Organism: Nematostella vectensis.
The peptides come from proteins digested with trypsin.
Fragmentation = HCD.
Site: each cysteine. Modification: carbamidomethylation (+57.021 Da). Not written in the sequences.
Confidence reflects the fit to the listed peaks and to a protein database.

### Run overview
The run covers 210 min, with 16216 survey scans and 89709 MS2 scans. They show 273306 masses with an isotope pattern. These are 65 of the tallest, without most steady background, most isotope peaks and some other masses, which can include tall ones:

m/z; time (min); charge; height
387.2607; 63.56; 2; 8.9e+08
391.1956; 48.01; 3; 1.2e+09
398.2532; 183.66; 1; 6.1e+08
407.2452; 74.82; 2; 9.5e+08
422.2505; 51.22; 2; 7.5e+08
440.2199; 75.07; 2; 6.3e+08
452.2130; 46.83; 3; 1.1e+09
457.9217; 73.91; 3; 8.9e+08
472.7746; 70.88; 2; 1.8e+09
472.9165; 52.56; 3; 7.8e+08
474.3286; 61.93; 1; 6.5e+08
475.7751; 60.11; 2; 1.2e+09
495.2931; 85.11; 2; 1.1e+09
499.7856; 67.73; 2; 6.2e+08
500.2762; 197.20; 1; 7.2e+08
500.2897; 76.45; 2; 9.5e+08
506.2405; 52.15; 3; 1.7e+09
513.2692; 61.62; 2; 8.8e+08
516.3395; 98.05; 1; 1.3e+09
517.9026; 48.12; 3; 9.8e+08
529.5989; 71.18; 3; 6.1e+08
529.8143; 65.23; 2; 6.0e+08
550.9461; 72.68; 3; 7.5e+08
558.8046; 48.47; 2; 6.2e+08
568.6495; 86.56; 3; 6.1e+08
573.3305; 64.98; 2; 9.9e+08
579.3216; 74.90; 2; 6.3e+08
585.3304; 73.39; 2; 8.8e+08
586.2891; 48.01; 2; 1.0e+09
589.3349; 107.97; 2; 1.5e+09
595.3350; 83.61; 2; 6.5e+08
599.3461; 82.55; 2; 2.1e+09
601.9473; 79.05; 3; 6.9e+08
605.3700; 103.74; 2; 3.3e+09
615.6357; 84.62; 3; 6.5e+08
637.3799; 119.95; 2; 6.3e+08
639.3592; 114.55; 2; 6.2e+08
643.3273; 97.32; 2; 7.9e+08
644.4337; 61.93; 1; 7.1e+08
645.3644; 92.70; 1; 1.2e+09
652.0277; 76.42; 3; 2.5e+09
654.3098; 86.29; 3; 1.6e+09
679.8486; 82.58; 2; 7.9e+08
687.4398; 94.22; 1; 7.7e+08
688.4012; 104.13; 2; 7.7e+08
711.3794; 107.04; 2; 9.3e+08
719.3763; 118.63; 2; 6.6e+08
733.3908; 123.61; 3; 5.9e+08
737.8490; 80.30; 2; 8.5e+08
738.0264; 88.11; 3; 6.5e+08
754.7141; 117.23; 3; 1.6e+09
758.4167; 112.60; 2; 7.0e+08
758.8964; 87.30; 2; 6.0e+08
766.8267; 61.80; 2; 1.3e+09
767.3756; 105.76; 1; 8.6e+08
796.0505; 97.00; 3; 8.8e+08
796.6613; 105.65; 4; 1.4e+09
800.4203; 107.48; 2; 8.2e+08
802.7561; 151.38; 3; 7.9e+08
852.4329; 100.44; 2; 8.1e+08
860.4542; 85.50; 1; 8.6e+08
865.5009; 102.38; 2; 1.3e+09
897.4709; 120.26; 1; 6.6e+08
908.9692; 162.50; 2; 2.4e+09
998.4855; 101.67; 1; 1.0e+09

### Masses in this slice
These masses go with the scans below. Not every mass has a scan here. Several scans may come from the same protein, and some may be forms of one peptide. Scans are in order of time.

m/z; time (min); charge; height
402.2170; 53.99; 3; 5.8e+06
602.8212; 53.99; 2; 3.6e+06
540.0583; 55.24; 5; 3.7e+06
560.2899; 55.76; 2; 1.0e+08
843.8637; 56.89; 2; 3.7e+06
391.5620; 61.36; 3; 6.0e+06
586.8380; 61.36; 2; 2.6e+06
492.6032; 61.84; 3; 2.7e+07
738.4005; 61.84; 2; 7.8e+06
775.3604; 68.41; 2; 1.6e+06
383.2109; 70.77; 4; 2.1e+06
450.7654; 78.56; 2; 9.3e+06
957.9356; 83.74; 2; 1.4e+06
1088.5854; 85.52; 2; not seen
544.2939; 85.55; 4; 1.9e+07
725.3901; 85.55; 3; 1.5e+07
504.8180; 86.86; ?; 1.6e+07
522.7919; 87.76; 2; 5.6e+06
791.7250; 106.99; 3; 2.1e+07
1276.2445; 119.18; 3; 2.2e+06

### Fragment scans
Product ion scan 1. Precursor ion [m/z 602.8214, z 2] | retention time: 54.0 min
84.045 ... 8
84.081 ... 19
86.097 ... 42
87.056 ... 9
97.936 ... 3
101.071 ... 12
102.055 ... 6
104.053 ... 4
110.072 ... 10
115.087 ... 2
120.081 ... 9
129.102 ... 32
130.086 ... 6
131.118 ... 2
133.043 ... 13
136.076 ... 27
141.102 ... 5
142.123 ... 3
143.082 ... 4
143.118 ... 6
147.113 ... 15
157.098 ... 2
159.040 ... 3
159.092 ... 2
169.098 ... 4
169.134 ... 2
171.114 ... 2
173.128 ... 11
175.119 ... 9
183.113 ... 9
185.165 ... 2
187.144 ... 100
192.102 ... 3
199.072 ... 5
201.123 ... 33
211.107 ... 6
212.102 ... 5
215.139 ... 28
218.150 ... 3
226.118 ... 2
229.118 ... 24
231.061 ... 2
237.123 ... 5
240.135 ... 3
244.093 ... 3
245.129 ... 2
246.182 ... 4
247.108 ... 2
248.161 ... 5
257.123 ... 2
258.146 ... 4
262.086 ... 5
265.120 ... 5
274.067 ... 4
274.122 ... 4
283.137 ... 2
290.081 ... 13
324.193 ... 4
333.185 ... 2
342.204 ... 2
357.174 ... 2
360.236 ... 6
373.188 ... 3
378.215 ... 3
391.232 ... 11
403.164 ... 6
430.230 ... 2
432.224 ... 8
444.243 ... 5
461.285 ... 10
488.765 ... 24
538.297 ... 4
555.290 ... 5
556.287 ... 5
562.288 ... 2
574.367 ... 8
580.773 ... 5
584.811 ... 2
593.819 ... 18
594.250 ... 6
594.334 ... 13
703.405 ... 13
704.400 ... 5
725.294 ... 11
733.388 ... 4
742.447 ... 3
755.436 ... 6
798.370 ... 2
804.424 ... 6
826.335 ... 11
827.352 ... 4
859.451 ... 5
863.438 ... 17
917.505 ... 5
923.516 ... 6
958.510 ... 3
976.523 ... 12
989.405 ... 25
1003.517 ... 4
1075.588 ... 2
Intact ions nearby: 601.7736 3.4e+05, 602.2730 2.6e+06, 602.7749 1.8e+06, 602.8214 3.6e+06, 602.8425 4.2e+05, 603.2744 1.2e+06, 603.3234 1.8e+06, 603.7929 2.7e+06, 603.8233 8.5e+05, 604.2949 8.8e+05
Matched peaks:
- 147.113: y1+
- 360.236: y3+
- 461.285: y4+
- 574.367: y5+
- 703.405: y6+
- 863.438: y7+
- 432.224: y7++
- 976.523: y8+
- 488.765: y8++
- 1075.588: y9+
- 538.297: y9++
- 229.118: b2+
- 342.204: b3+
- 129.102: y1-H2O+
- 130.086: y1-NH3+
- 958.510: y8-H2O+
- 211.107: b2-H2O+
- 324.193: b3-H2O+
- 102.055: a1+
- 201.123: a2+
- 593.819: parent-H2O++
- 373.188: internal VLC
- 403.164: internal LCE
- 84.045: Imm-E-H2O
- 84.081: Imm-K-NH3
- 86.097: Imm-L/I
- 133.043: Imm-C(cam)
Best match: EVLCELTGRK
Confidence in the match: 99%
Source protein: Pyruvate dehydrogenase E1 component subunit alpha (NEMVEDRAFT_v1g233533, A7SRY1)

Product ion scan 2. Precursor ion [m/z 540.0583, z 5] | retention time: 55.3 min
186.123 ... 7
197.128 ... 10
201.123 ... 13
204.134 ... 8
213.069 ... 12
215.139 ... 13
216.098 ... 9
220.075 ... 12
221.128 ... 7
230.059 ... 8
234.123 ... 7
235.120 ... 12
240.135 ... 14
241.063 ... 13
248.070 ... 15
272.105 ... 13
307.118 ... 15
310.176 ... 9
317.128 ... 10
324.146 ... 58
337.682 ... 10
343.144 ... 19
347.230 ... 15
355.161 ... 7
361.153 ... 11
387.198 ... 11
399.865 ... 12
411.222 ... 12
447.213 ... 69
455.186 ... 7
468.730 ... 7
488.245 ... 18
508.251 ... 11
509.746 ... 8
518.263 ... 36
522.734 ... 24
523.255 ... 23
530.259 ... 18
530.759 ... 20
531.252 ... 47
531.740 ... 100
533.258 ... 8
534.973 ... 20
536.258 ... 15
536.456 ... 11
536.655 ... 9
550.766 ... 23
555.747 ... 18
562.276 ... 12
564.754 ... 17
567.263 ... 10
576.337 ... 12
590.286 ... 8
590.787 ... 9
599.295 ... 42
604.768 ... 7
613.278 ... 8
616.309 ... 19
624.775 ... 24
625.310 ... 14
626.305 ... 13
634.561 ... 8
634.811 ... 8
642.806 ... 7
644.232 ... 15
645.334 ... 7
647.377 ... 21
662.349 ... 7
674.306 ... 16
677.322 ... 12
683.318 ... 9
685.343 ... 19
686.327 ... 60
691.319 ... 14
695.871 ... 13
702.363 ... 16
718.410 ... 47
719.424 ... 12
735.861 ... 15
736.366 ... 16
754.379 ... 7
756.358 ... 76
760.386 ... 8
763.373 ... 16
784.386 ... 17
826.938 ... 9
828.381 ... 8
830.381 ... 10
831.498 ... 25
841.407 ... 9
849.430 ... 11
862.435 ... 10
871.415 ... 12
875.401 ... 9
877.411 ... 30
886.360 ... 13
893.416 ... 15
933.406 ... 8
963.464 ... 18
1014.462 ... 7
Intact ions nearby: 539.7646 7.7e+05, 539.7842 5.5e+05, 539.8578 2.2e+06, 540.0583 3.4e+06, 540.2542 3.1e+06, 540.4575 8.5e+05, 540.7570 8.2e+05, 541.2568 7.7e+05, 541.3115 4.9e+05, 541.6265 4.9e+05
Matched peaks: none
Best match: unknown

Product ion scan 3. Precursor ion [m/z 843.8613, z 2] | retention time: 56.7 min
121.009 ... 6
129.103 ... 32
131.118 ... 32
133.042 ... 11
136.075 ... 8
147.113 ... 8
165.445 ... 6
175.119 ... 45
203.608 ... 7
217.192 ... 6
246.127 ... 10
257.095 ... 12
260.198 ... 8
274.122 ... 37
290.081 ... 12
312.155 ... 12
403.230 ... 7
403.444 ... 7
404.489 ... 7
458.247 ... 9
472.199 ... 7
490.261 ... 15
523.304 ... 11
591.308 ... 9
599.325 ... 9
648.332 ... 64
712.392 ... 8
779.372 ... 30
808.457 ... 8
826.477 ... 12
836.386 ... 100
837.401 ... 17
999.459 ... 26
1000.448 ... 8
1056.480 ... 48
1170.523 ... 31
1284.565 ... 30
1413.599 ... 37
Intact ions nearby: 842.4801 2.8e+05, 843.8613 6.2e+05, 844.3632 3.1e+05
Matched peaks:
- 175.119: y1+
- 403.230: y3+
- 490.261: y4+
- 591.308: y5+
- 648.332: y6+
- 779.372: y7+
- 836.386: y8+
- 999.459: y9+
- 1056.480: y10+
- 1170.523: y11+
- 1284.565: y12+
- 1413.599: y13+
- 274.122: b2+
- 246.127: a2+
- 290.081: internal CE
- 133.042: Imm-C(cam)
- 136.075: Imm-Y
Best match: ICENNGYGMGTSVER
Confidence in the match: 99%
Source protein: Pyruvate dehydrogenase E1 component subunit alpha (NEMVEDRAFT_v1g233533, A7SRY1)

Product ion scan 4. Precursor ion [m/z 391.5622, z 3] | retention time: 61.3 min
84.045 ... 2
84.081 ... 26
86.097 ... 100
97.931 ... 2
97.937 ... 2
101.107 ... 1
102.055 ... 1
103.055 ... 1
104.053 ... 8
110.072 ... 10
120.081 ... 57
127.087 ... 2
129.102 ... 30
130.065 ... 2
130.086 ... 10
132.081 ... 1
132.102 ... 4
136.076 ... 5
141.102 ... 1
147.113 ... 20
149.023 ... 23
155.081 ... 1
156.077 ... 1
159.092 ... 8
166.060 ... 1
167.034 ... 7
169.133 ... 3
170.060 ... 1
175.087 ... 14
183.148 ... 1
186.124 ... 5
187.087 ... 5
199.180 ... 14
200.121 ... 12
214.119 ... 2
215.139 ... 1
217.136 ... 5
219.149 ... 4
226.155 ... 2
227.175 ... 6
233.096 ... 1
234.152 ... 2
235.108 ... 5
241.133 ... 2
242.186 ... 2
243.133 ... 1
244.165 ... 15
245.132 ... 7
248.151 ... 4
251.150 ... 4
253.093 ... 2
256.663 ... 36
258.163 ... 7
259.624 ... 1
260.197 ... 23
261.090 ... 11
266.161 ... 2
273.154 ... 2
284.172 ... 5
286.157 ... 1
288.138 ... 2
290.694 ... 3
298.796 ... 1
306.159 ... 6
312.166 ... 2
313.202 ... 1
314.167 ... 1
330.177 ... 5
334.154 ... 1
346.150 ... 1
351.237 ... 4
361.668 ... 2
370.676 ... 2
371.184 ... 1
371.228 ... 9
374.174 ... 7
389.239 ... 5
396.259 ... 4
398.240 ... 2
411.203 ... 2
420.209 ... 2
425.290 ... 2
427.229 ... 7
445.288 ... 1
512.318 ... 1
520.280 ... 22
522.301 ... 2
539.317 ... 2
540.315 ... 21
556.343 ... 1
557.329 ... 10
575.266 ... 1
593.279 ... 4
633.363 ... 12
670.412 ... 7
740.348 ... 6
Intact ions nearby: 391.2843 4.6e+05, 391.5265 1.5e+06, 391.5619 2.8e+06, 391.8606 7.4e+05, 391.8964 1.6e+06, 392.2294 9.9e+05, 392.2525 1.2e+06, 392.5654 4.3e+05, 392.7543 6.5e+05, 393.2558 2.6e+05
Matched peaks:
- 147.113: y1+
- 260.197: y2+
- 389.239: y3+
- 520.280: y4+
- 633.363: y5+
- 273.154: b3+
- 330.177: b4+
- 427.229: b5+
- 214.119: b5++
- 540.315: b6+
- 129.102: y1-H2O+
- 130.086: y1-NH3+
- 242.186: y2-H2O+
- 371.228: y3-H2O+
- 312.166: b4-H2O+
- 522.301: b6-H2O+
- 512.318: a6+
- 374.174: internal LME
- 396.259: internal KGPI
- 84.045: Imm-E-H2O
- 84.081: Imm-K-NH3
- 86.097: Imm-L/I
- 101.107: Imm-K
- 102.055: Imm-E
- 104.053: Imm-M
Best match: SGKGPILMELK
Confidence in the match: 99%
Source protein: Pyruvate dehydrogenase E1 component subunit alpha (NEMVEDRAFT_v1g233533, A7SRY1)

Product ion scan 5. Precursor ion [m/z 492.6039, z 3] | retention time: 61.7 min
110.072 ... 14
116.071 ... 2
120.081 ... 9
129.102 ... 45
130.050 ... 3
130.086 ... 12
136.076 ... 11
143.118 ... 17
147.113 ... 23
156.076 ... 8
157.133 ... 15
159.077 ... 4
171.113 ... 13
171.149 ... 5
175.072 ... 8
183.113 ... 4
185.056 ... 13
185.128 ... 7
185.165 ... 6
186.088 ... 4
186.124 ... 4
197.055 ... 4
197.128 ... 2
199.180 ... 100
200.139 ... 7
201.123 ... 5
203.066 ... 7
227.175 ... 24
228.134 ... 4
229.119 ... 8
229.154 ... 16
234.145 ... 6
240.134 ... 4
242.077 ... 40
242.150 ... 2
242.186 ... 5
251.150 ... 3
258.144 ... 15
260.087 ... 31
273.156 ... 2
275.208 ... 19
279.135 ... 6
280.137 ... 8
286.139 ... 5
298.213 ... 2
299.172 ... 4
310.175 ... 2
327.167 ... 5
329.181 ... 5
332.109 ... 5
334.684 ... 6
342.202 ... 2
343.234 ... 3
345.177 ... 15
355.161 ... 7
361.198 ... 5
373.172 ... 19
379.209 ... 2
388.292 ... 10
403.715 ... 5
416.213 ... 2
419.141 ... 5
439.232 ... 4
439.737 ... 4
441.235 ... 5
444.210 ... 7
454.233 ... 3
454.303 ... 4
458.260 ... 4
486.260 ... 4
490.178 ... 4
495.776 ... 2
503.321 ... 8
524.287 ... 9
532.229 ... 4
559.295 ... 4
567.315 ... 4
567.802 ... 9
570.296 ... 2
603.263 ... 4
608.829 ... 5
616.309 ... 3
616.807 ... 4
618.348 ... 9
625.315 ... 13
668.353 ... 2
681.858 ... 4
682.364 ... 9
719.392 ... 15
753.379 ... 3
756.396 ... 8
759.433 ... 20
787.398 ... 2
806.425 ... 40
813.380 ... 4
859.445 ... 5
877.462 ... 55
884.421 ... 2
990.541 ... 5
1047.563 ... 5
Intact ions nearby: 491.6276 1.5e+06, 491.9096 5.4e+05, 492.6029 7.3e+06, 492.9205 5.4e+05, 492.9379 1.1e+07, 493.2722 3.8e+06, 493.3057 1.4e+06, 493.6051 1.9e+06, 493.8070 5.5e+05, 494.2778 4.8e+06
Matched peaks:
- 147.113: y1+
- 275.208: y2+
- 388.292: y3+
- 503.321: y4+
- 618.348: y5+
- 719.392: y6+
- 806.425: y7+
- 403.715: y7++
- 877.462: y8+
- 439.232: y8++
- 990.541: y9+
- 495.776: y9++
- 1047.563: y10+
- 524.287: y10++
- 567.802: y11++
- 625.315: y12++
- 681.858: y13++
- 227.175: b2+
- 342.202: b3+
- 486.260: b5+
- 129.102: y1-H2O+
- 130.086: y1-NH3+
- 859.445: y8-H2O+
- 559.295: y11-NH3++
- 616.309: y12-H2O++
- 616.807: y12-NH3++
- 199.180: a2+
- 458.260: a5+
- 143.118: internal GL-CO
- 157.133: internal LA-CO
- 159.077: internal AS
- 171.113: internal GL
- 175.072: internal DS-CO
- 185.056: internal DS-H2O
- 185.128: internal LA
- 201.123: internal LD-CO
- 203.066: internal DS
- 229.119: internal LD
- 240.134: internal SGL-H2O
- 242.077: internal DSG-H2O
- 242.150: internal GLA
- 242.186: internal IK
- 258.144: internal SGL
- 260.087: internal DSG
- 329.181: internal SGLA
- 332.109: internal TDD
- 373.172: internal LDSG
- 419.141: internal STDD
- 439.737: y8++ iso1
Best match: LLDSGLASTDDIKK
Confidence in the match: 99%
Source protein: Pyruvate dehydrogenase E1 component subunit alpha (NEMVEDRAFT_v1g233533, A7SRY1)

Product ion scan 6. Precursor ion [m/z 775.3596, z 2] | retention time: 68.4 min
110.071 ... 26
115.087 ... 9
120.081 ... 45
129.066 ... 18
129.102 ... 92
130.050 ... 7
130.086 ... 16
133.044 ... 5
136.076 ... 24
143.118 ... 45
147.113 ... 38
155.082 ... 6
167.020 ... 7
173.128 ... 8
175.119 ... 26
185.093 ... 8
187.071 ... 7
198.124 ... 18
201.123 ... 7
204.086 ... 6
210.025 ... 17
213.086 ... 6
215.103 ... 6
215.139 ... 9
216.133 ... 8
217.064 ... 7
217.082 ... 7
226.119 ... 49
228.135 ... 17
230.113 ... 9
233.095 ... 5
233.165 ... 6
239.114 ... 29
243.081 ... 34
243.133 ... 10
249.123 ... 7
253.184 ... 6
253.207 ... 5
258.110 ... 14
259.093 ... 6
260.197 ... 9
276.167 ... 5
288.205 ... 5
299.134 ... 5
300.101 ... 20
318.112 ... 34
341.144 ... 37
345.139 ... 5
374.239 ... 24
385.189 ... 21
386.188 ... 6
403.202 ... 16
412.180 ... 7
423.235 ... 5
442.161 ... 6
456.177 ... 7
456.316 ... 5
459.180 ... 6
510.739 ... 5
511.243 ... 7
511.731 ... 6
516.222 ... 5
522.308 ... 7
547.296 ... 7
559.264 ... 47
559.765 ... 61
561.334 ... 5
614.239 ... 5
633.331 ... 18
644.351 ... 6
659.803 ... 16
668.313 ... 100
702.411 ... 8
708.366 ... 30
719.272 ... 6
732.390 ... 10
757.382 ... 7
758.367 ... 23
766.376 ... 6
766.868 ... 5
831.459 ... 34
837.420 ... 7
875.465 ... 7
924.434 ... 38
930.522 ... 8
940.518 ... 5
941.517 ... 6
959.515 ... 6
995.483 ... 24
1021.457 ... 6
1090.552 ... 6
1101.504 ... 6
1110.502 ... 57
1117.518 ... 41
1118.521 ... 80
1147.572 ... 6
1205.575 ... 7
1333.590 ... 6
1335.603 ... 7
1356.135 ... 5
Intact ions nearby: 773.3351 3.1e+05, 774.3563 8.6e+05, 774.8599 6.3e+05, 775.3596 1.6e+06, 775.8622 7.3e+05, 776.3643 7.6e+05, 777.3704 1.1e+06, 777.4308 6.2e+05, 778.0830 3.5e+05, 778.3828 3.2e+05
Matched peaks:
- 147.113: y1+
- 260.197: y2+
- 374.239: y3+
- 702.411: y6+
- 831.459: y7+
- 930.522: y8+
- 1090.552: y9+
- 1205.575: y10+
- 129.066: b2+
- 258.110: b3+
- 345.139: b4+
- 719.272: b7+
- 129.102: y1-H2O+
- 130.086: y1-NH3+
- 442.161: b5-H2O+
- 230.113: a3+
- 133.044: Imm-C(cam)
Best match: AGESDCVENTINLK
Confidence in the match: 90%
Source protein: 2-amino-4-hydroxy-6-hydroxymethyldihydropteridine diphosphokinase (NEMVEDRAFT_v1g198994, A7RLU0)

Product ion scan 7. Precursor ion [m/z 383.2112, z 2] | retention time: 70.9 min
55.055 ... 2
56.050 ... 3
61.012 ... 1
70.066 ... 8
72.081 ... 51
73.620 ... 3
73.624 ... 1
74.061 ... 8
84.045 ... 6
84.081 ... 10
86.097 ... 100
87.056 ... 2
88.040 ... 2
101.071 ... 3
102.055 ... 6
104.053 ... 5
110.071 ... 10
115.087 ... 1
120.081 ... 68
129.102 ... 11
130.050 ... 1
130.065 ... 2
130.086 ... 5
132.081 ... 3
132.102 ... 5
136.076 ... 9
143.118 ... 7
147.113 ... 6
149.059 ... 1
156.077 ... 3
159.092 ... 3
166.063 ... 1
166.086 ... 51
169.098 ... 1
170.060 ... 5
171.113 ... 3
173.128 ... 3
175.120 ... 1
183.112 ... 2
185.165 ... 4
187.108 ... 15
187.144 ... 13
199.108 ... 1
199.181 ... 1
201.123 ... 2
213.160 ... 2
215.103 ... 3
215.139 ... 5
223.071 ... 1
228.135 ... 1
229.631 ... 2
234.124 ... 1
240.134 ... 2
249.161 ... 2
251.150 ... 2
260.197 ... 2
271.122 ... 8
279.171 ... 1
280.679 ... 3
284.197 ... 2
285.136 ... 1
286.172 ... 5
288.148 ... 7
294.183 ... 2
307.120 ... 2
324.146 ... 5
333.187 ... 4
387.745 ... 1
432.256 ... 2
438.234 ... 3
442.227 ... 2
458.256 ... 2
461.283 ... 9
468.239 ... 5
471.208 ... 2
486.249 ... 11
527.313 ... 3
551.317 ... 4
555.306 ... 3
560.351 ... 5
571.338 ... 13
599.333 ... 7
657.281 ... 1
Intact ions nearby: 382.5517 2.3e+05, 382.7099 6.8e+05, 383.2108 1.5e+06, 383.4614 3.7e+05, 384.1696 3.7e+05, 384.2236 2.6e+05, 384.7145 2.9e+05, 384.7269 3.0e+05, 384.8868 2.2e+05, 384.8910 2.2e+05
Matched peaks: none
Best match: no peptide assigned

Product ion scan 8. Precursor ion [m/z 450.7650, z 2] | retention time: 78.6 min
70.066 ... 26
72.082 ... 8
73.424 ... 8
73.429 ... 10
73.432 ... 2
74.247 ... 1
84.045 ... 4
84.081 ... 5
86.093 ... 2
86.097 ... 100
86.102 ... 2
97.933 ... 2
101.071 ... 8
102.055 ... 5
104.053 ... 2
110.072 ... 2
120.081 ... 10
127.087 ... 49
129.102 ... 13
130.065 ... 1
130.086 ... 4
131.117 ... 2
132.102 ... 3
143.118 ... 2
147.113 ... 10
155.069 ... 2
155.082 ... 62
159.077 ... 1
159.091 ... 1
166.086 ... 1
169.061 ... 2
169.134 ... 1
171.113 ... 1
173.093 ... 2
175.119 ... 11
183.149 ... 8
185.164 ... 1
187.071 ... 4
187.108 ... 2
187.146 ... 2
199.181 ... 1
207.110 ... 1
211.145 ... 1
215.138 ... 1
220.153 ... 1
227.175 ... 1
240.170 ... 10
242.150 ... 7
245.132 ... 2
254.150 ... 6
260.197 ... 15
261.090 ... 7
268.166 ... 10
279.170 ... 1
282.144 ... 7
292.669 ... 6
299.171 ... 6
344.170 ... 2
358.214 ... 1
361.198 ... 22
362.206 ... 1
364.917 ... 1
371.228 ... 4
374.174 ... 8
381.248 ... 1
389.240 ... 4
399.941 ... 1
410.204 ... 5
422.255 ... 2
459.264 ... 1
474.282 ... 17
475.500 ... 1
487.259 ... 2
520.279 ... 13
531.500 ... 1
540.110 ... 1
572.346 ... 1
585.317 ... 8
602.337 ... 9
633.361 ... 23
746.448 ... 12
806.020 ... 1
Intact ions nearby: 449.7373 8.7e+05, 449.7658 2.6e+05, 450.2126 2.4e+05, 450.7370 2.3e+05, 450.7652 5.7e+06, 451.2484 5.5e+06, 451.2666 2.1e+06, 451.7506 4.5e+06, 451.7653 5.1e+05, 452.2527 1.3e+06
Compared with scan 4, this peptide measures about 272.15 Da lighter. Shared peaks include scan 4's y1+, y2+, y3+, y4+ and y5+. Moved by the same mass: that scan's b5+ to 155.082 (b2+ here), b6+ to 268.166 (b3+ here).
Matched peaks:
- 147.113: y1+
- 260.197: y2+
- 389.240: y3+
- 520.279: y4+
- 633.361: y5+
- 746.448: y6+
- 422.255: y7++
- 155.082: b2+
- 268.166: b3+
- 381.248: b4+
- 129.102: y1-H2O+
- 130.086: y1-NH3+
- 371.228: y3-H2O+
- 127.087: a2+
- 240.170: a3+
- 183.149: internal PI-CO
- 199.181: internal IL-CO
- 211.145: internal PI
- 227.175: internal IL
- 245.132: internal LM
- 261.090: internal ME
- 358.214: internal ILM
- 374.174: internal LME
- 487.259: internal ILME
- 70.066: Imm-P
- 84.045: Imm-E-H2O
- 84.081: Imm-K-NH3
- 86.097: Imm-L/I
- 102.055: Imm-E
- 104.053: Imm-M
Best match: GPILMELK
Confidence in the match: 99%
Source protein: Pyruvate dehydrogenase E1 component subunit alpha (NEMVEDRAFT_v1g233533, A7SRY1)

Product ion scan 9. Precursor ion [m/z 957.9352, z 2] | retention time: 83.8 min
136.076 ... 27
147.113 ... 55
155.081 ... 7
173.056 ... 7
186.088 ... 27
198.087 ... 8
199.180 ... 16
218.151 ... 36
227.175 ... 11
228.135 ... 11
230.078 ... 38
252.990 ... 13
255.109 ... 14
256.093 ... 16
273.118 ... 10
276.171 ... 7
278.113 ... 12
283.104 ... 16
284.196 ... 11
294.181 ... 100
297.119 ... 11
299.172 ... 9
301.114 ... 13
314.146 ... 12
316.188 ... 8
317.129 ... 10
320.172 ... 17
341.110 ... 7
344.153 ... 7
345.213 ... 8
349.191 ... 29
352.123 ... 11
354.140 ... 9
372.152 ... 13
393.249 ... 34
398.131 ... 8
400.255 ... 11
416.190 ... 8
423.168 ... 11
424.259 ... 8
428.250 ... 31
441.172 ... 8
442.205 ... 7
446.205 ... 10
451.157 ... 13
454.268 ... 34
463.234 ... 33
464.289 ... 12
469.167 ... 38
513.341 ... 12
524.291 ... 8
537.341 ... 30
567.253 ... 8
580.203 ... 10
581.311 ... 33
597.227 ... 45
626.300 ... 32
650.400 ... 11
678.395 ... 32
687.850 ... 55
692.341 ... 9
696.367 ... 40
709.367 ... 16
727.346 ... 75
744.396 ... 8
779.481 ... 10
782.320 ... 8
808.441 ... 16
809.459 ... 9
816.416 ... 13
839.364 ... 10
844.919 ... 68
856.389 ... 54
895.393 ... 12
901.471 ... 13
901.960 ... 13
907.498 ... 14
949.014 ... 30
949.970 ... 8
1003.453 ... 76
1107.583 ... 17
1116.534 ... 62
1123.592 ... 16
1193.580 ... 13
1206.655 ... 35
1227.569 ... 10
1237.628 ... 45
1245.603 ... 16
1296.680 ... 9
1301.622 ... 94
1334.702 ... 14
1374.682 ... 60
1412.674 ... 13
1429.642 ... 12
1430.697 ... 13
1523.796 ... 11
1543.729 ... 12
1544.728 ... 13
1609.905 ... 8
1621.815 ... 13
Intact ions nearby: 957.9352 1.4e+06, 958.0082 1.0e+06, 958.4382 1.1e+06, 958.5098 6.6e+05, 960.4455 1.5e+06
Matched peaks:
- 147.113: y1+
- 218.151: y2+
- 349.191: y3+
- 463.234: y4+
- 626.300: y5+
- 727.346: y6+
- 856.389: y7+
- 1003.453: y8+
- 1116.534: y9+
- 1301.622: y11+
- 1543.729: y13+
- 173.056: b2+
- 230.078: b3+
- 301.114: b4+
- 372.152: b5+
- 446.205: y4-NH3+
- 839.364: y7-NH3+
- 1227.569: y10-NH3+
- 283.104: b4-H2O+
- 354.140: b5-H2O+
- 469.167: b6-NH3+
- 597.227: b7-NH3+
- 895.393: b10-NH3+
- 273.118: a4+
- 299.172: internal GQL
- 314.146: internal ANQ
- 317.129: internal NMA
- 136.076: Imm-Y
- 1544.728: y13+ iso1
Best match: GDGAANQGQLFETYNMAK
Confidence in the match: 99%
Source protein: Pyruvate dehydrogenase E1 component subunit alpha (NEMVEDRAFT_v1g233533, A7SRY1)

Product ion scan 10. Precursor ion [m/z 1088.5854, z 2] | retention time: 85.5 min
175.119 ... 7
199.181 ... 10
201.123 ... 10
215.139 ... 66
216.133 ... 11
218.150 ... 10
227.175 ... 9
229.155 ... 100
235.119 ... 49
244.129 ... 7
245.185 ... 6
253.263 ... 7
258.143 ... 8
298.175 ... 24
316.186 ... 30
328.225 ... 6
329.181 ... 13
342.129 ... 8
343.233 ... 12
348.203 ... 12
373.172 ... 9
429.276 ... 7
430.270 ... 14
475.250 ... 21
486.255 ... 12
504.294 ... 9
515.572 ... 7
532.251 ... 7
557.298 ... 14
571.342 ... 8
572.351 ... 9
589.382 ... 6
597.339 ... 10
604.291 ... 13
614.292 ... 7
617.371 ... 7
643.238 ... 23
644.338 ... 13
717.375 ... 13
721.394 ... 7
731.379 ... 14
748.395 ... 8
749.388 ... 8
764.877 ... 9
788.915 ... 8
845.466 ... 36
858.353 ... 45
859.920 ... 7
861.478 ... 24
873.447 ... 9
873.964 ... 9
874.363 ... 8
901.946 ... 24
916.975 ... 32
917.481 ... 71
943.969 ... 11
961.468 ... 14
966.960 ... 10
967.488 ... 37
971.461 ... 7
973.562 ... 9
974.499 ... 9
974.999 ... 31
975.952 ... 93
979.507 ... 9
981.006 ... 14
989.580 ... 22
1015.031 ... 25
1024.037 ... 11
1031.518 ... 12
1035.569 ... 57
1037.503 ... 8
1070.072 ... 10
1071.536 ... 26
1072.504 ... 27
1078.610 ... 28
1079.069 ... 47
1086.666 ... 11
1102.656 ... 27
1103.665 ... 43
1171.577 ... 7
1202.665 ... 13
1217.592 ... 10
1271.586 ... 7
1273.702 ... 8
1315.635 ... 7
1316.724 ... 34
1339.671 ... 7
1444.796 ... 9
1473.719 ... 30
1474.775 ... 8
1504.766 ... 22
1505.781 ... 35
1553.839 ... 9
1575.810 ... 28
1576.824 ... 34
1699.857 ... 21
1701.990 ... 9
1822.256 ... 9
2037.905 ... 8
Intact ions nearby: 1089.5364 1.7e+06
Matched peaks:
- 218.150: y2+
- 475.250: y4+
- 604.291: y5+
- 717.375: y6+
- 845.466: y7+
- 973.562: y8+
- 1086.666: y9+
- 1316.724: y11+
- 1504.766: y13+
- 1575.810: y14+
- 916.975: y17++
- 974.499: y18++
- 227.175: b2+
- 486.255: b5+
- 201.123: y2-NH3+
- 329.181: y3-H2O+
- 1553.839: b15-NH3+
- 199.181: a2+
- 1079.069: parent-NH3++
- 917.481: y17++ iso1
- 974.999: y18++ iso1
- 1505.781: y13+ iso1
- 1576.824: y14+ iso1
Best match: LLDSGLASTDDIKKIEQEAK via the M+2 peak
Confidence in the match: 99%
Source protein: Pyruvate dehydrogenase E1 component subunit alpha (NEMVEDRAFT_v1g233533, A7SRY1)

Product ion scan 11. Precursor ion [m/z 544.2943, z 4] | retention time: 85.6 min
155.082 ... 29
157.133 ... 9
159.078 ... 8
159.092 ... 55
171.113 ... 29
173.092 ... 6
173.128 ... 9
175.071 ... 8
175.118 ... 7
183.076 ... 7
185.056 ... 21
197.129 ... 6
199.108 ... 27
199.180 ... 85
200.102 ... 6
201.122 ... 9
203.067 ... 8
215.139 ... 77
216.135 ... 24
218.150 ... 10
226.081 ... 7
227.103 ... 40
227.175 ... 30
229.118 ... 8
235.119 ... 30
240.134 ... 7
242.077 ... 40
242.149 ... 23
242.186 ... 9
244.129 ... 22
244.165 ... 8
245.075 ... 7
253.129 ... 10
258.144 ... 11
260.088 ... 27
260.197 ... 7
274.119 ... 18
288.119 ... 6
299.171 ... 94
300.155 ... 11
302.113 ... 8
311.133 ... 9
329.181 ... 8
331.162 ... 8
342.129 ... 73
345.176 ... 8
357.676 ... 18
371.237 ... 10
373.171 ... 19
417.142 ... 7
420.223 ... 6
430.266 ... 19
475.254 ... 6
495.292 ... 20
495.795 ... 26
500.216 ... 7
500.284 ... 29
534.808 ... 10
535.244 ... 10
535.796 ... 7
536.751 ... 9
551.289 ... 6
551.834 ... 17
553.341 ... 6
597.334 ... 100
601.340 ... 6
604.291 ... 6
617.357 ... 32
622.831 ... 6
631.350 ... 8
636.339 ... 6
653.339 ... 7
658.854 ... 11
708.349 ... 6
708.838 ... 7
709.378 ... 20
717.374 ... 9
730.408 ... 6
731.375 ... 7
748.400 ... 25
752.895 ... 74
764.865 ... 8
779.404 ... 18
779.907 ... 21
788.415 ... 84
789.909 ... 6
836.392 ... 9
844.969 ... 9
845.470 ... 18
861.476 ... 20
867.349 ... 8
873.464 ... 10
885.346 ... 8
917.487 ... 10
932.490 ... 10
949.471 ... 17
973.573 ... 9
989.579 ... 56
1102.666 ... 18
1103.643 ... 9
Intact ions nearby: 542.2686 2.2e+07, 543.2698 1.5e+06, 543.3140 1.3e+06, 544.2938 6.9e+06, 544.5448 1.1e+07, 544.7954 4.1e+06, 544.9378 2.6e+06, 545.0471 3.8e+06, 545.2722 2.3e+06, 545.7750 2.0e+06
Compared with scan 5, this peptide measures about 698.36 Da heavier. Recurring here: scan 5's b2+. Moved by the same mass, divided by the ion's charge: that scan's y1+ to 845.470 (y7+ here), y2+ to 973.573 (y8+ here), y7++ to 752.895 (y13++ here), y8++ to 788.415 (y14++ here), y10++ to 873.464 (y16++ here).
Matched peaks:
- 218.150: y2+
- 475.254: y4+
- 604.291: y5+
- 717.374: y6+
- 845.470: y7+
- 973.573: y8+
- 601.340: y10++
- 658.854: y11++
- 709.378: y12++
- 752.895: y13++
- 788.415: y14++
- 873.464: y16++
- 227.175: b2+
- 201.122: y2-NH3+
- 329.181: y3-H2O+
- 779.404: y14-H2O++
- 779.907: y14-NH3++
- 199.180: a2+
- 240.134: internal SGL-H2O
- 242.077: internal DSG-H2O
- 242.149: internal GLA
- 258.144: internal SGL
- 260.088: internal DSG
- 373.171: internal LDSG
Best match: LLDSGLASTDDIKKIEQEAK
Confidence in the match: 99%
Source protein: Pyruvate dehydrogenase E1 component subunit alpha (NEMVEDRAFT_v1g233533, A7SRY1)

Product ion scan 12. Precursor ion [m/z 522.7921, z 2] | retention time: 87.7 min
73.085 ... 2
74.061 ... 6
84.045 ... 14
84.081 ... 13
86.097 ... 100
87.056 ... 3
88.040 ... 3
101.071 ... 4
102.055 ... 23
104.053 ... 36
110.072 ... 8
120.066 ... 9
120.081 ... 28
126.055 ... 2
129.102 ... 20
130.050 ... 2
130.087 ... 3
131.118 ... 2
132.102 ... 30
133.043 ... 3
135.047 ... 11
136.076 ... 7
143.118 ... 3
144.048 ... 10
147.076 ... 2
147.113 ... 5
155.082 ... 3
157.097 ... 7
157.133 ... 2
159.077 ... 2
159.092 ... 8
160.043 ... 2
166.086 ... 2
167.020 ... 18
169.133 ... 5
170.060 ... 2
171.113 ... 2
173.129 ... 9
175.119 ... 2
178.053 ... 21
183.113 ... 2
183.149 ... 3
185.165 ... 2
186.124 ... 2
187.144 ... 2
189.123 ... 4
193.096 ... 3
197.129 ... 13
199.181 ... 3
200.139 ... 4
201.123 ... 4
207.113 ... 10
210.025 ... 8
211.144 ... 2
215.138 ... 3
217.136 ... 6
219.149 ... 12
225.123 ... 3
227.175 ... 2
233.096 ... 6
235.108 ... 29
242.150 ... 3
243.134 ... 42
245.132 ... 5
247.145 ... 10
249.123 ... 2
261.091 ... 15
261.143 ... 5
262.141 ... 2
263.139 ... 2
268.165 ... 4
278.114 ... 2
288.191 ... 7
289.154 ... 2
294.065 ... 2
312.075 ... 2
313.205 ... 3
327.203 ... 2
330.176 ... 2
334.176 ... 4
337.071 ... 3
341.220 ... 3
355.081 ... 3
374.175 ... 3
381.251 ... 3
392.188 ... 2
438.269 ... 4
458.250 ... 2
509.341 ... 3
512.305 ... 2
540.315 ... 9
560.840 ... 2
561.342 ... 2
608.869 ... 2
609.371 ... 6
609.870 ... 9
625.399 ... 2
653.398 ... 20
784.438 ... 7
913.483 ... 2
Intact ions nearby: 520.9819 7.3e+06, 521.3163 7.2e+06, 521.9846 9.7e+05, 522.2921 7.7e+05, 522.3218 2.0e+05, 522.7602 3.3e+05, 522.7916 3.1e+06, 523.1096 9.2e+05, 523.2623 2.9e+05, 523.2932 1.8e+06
Relative to scan 4, the neutral mass is about 128.10 Da lighter. The peaks in common include scan 4's b4+ and b6+. Moved by the same mass: that scan's y2+ to 132.102 (y1+ here), y3+ to 261.143 (y2+ here), y4+ to 392.188 (y3+ here).
Matched peaks:
- 132.102: y1+
- 261.143: y2+
- 392.188: y3+
- 330.176: b4+
- 540.315: b6+
- 653.398: b7+
- 327.203: b7++
- 784.438: b8+
- 913.483: b9+
- 243.134: y2-H2O+
- 374.175: y3-H2O+
- 268.165: internal GPI
- 381.251: internal GPIL
- 84.045: Imm-E-H2O
- 84.081: Imm-K-NH3
- 86.097: Imm-L/I
- 102.055: Imm-E
- 104.053: Imm-M
Best match: SGKGPILMEL
Confidence in the match: 98%
Source protein: Pyruvate dehydrogenase E1 component subunit alpha (NEMVEDRAFT_v1g233533, A7SRY1)

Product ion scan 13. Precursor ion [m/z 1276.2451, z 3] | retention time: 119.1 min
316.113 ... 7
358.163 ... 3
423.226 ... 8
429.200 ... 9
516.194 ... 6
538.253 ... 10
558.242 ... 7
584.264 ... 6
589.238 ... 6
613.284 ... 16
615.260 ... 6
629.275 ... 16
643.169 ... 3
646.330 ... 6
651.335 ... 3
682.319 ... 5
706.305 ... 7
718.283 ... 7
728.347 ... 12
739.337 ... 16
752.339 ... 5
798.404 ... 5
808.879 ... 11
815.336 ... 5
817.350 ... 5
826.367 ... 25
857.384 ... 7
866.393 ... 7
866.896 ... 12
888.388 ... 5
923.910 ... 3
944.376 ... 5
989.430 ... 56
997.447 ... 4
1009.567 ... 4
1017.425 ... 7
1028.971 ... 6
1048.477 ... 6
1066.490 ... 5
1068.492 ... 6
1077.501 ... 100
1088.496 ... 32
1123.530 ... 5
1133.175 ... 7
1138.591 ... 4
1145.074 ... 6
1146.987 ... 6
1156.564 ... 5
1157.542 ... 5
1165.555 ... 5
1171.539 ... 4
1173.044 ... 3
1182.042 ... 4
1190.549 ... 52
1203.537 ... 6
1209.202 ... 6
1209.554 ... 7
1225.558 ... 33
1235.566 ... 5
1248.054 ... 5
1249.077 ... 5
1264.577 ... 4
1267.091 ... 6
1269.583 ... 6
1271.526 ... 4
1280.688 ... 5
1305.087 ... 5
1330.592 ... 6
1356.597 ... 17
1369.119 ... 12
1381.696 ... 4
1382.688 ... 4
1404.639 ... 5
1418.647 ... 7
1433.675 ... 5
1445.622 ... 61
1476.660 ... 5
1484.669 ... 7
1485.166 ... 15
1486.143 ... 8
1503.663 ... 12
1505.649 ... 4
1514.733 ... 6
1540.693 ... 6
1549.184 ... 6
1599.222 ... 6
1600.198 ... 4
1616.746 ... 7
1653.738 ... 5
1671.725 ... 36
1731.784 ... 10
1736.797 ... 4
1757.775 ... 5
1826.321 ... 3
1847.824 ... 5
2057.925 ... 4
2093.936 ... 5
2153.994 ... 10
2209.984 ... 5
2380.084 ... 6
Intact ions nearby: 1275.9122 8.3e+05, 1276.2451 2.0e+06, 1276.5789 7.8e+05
Matched peaks:
- 682.319: y6+
- 739.337: y7+
- 826.367: y8+
- 989.430: y9+
- 1088.496: y10+
- 1225.558: y11+
- 613.284: y11++
- 1356.597: y12+
- 1503.663: y13+
- 752.339: y13++
- 1616.746: y14+
- 808.879: y14++
- 1731.784: y15+
- 866.393: y15++
- 923.910: y16++
- 1028.971: y18++
- 2153.994: y19+
- 1077.501: y19++
- 2380.084: y21+
- 1190.549: y21++
- 1248.054: y22++
- 1305.087: y23++
- 1404.639: y25++
- 1484.669: y26++
- 1549.184: y27++
- 429.200: b4+
- 558.242: b5+
- 629.275: b6+
- 728.347: b7+
- 857.384: b8+
- 1017.425: b9+
- 1330.592: b12+
- 1445.622: b13+
- 1671.725: b15+
- 2093.936: b19+
- 1369.119: b24++
- 1418.647: b25++
- 1068.492: y19-H2O++
- 1182.042: y21-NH3++
- 1540.693: y27-NH3++
- 1847.824: b17-H2O+
- 1269.583: parent-H2O+++
- 316.113: internal DEA
- 358.163: internal EID
- 423.226: internal PPLD
- 538.253: internal PPLDD
- 651.335: internal PPLDDL
- 866.896: y15++ iso1
- 1485.166: y26++ iso1
Best match: AEIDEAVECAKNDPEPPLDDLFMHVYSGGTYADR via the M+2 peak
Confidence in the match: 99%
Source protein: Pyruvate dehydrogenase E1 component subunit alpha (NEMVEDRAFT_v1g233533, A7SRY1)

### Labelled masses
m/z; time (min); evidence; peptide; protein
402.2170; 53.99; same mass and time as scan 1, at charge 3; EVLCELTGRK; Pyruvate dehydrogenase E1 component subunit alpha (A7SRY1)
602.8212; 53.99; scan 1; EVLCELTGRK; Pyruvate dehydrogenase E1 component subunit alpha (A7SRY1)
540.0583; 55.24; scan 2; no label; -
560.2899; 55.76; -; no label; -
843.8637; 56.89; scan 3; ICENNGYGMGTSVER; Pyruvate dehydrogenase E1 component subunit alpha (A7SRY1)
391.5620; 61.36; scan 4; SGKGPILMELK; Pyruvate dehydrogenase E1 component subunit alpha (A7SRY1)
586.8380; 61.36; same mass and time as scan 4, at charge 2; SGKGPILMELK; Pyruvate dehydrogenase E1 component subunit alpha (A7SRY1)
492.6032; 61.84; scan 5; LLDSGLASTDDIKK; Pyruvate dehydrogenase E1 component subunit alpha (A7SRY1)
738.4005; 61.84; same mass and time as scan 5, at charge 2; LLDSGLASTDDIKK; Pyruvate dehydrogenase E1 component subunit alpha (A7SRY1)
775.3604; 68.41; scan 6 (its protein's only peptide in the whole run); AGESDCVENTINLK; 2-amino-4-hydroxy-6-hydroxymethyldihydropteridine diphosphokinase (A7RLU0) (rests on one peptide)
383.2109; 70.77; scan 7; no label; -
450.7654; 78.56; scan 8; GPILMELK; Pyruvate dehydrogenase E1 component subunit alpha (A7SRY1)
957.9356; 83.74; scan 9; GDGAANQGQLFETYNMAK; Pyruvate dehydrogenase E1 component subunit alpha (A7SRY1)
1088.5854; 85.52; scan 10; LLDSGLASTDDIKKIEQEAK via the M+2 peak; Pyruvate dehydrogenase E1 component subunit alpha (A7SRY1)
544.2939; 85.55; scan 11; LLDSGLASTDDIKKIEQEAK; Pyruvate dehydrogenase E1 component subunit alpha (A7SRY1)
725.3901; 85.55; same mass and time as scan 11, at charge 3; LLDSGLASTDDIKKIEQEAK; Pyruvate dehydrogenase E1 component subunit alpha (A7SRY1)
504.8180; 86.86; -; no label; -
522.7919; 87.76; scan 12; SGKGPILMEL; Pyruvate dehydrogenase E1 component subunit alpha (A7SRY1)
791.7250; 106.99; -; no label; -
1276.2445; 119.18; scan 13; AEIDEAVECAKNDPEPPLDDLFMHVYSGGTYADR via the M+2 peak; Pyruvate dehydrogenase E1 component subunit alpha (A7SRY1)

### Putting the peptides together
- Scans 1, 3, 4, 5, 8, 9, 10, 11, 12 and 13: 9 peptides of Pyruvate dehydrogenase E1 component subunit alpha (NEMVEDRAFT_v1g233533, A7SRY1). These scans cover residues 136-145, 198-215, 224-238, 278-288 and 327-380 of its 394 residues.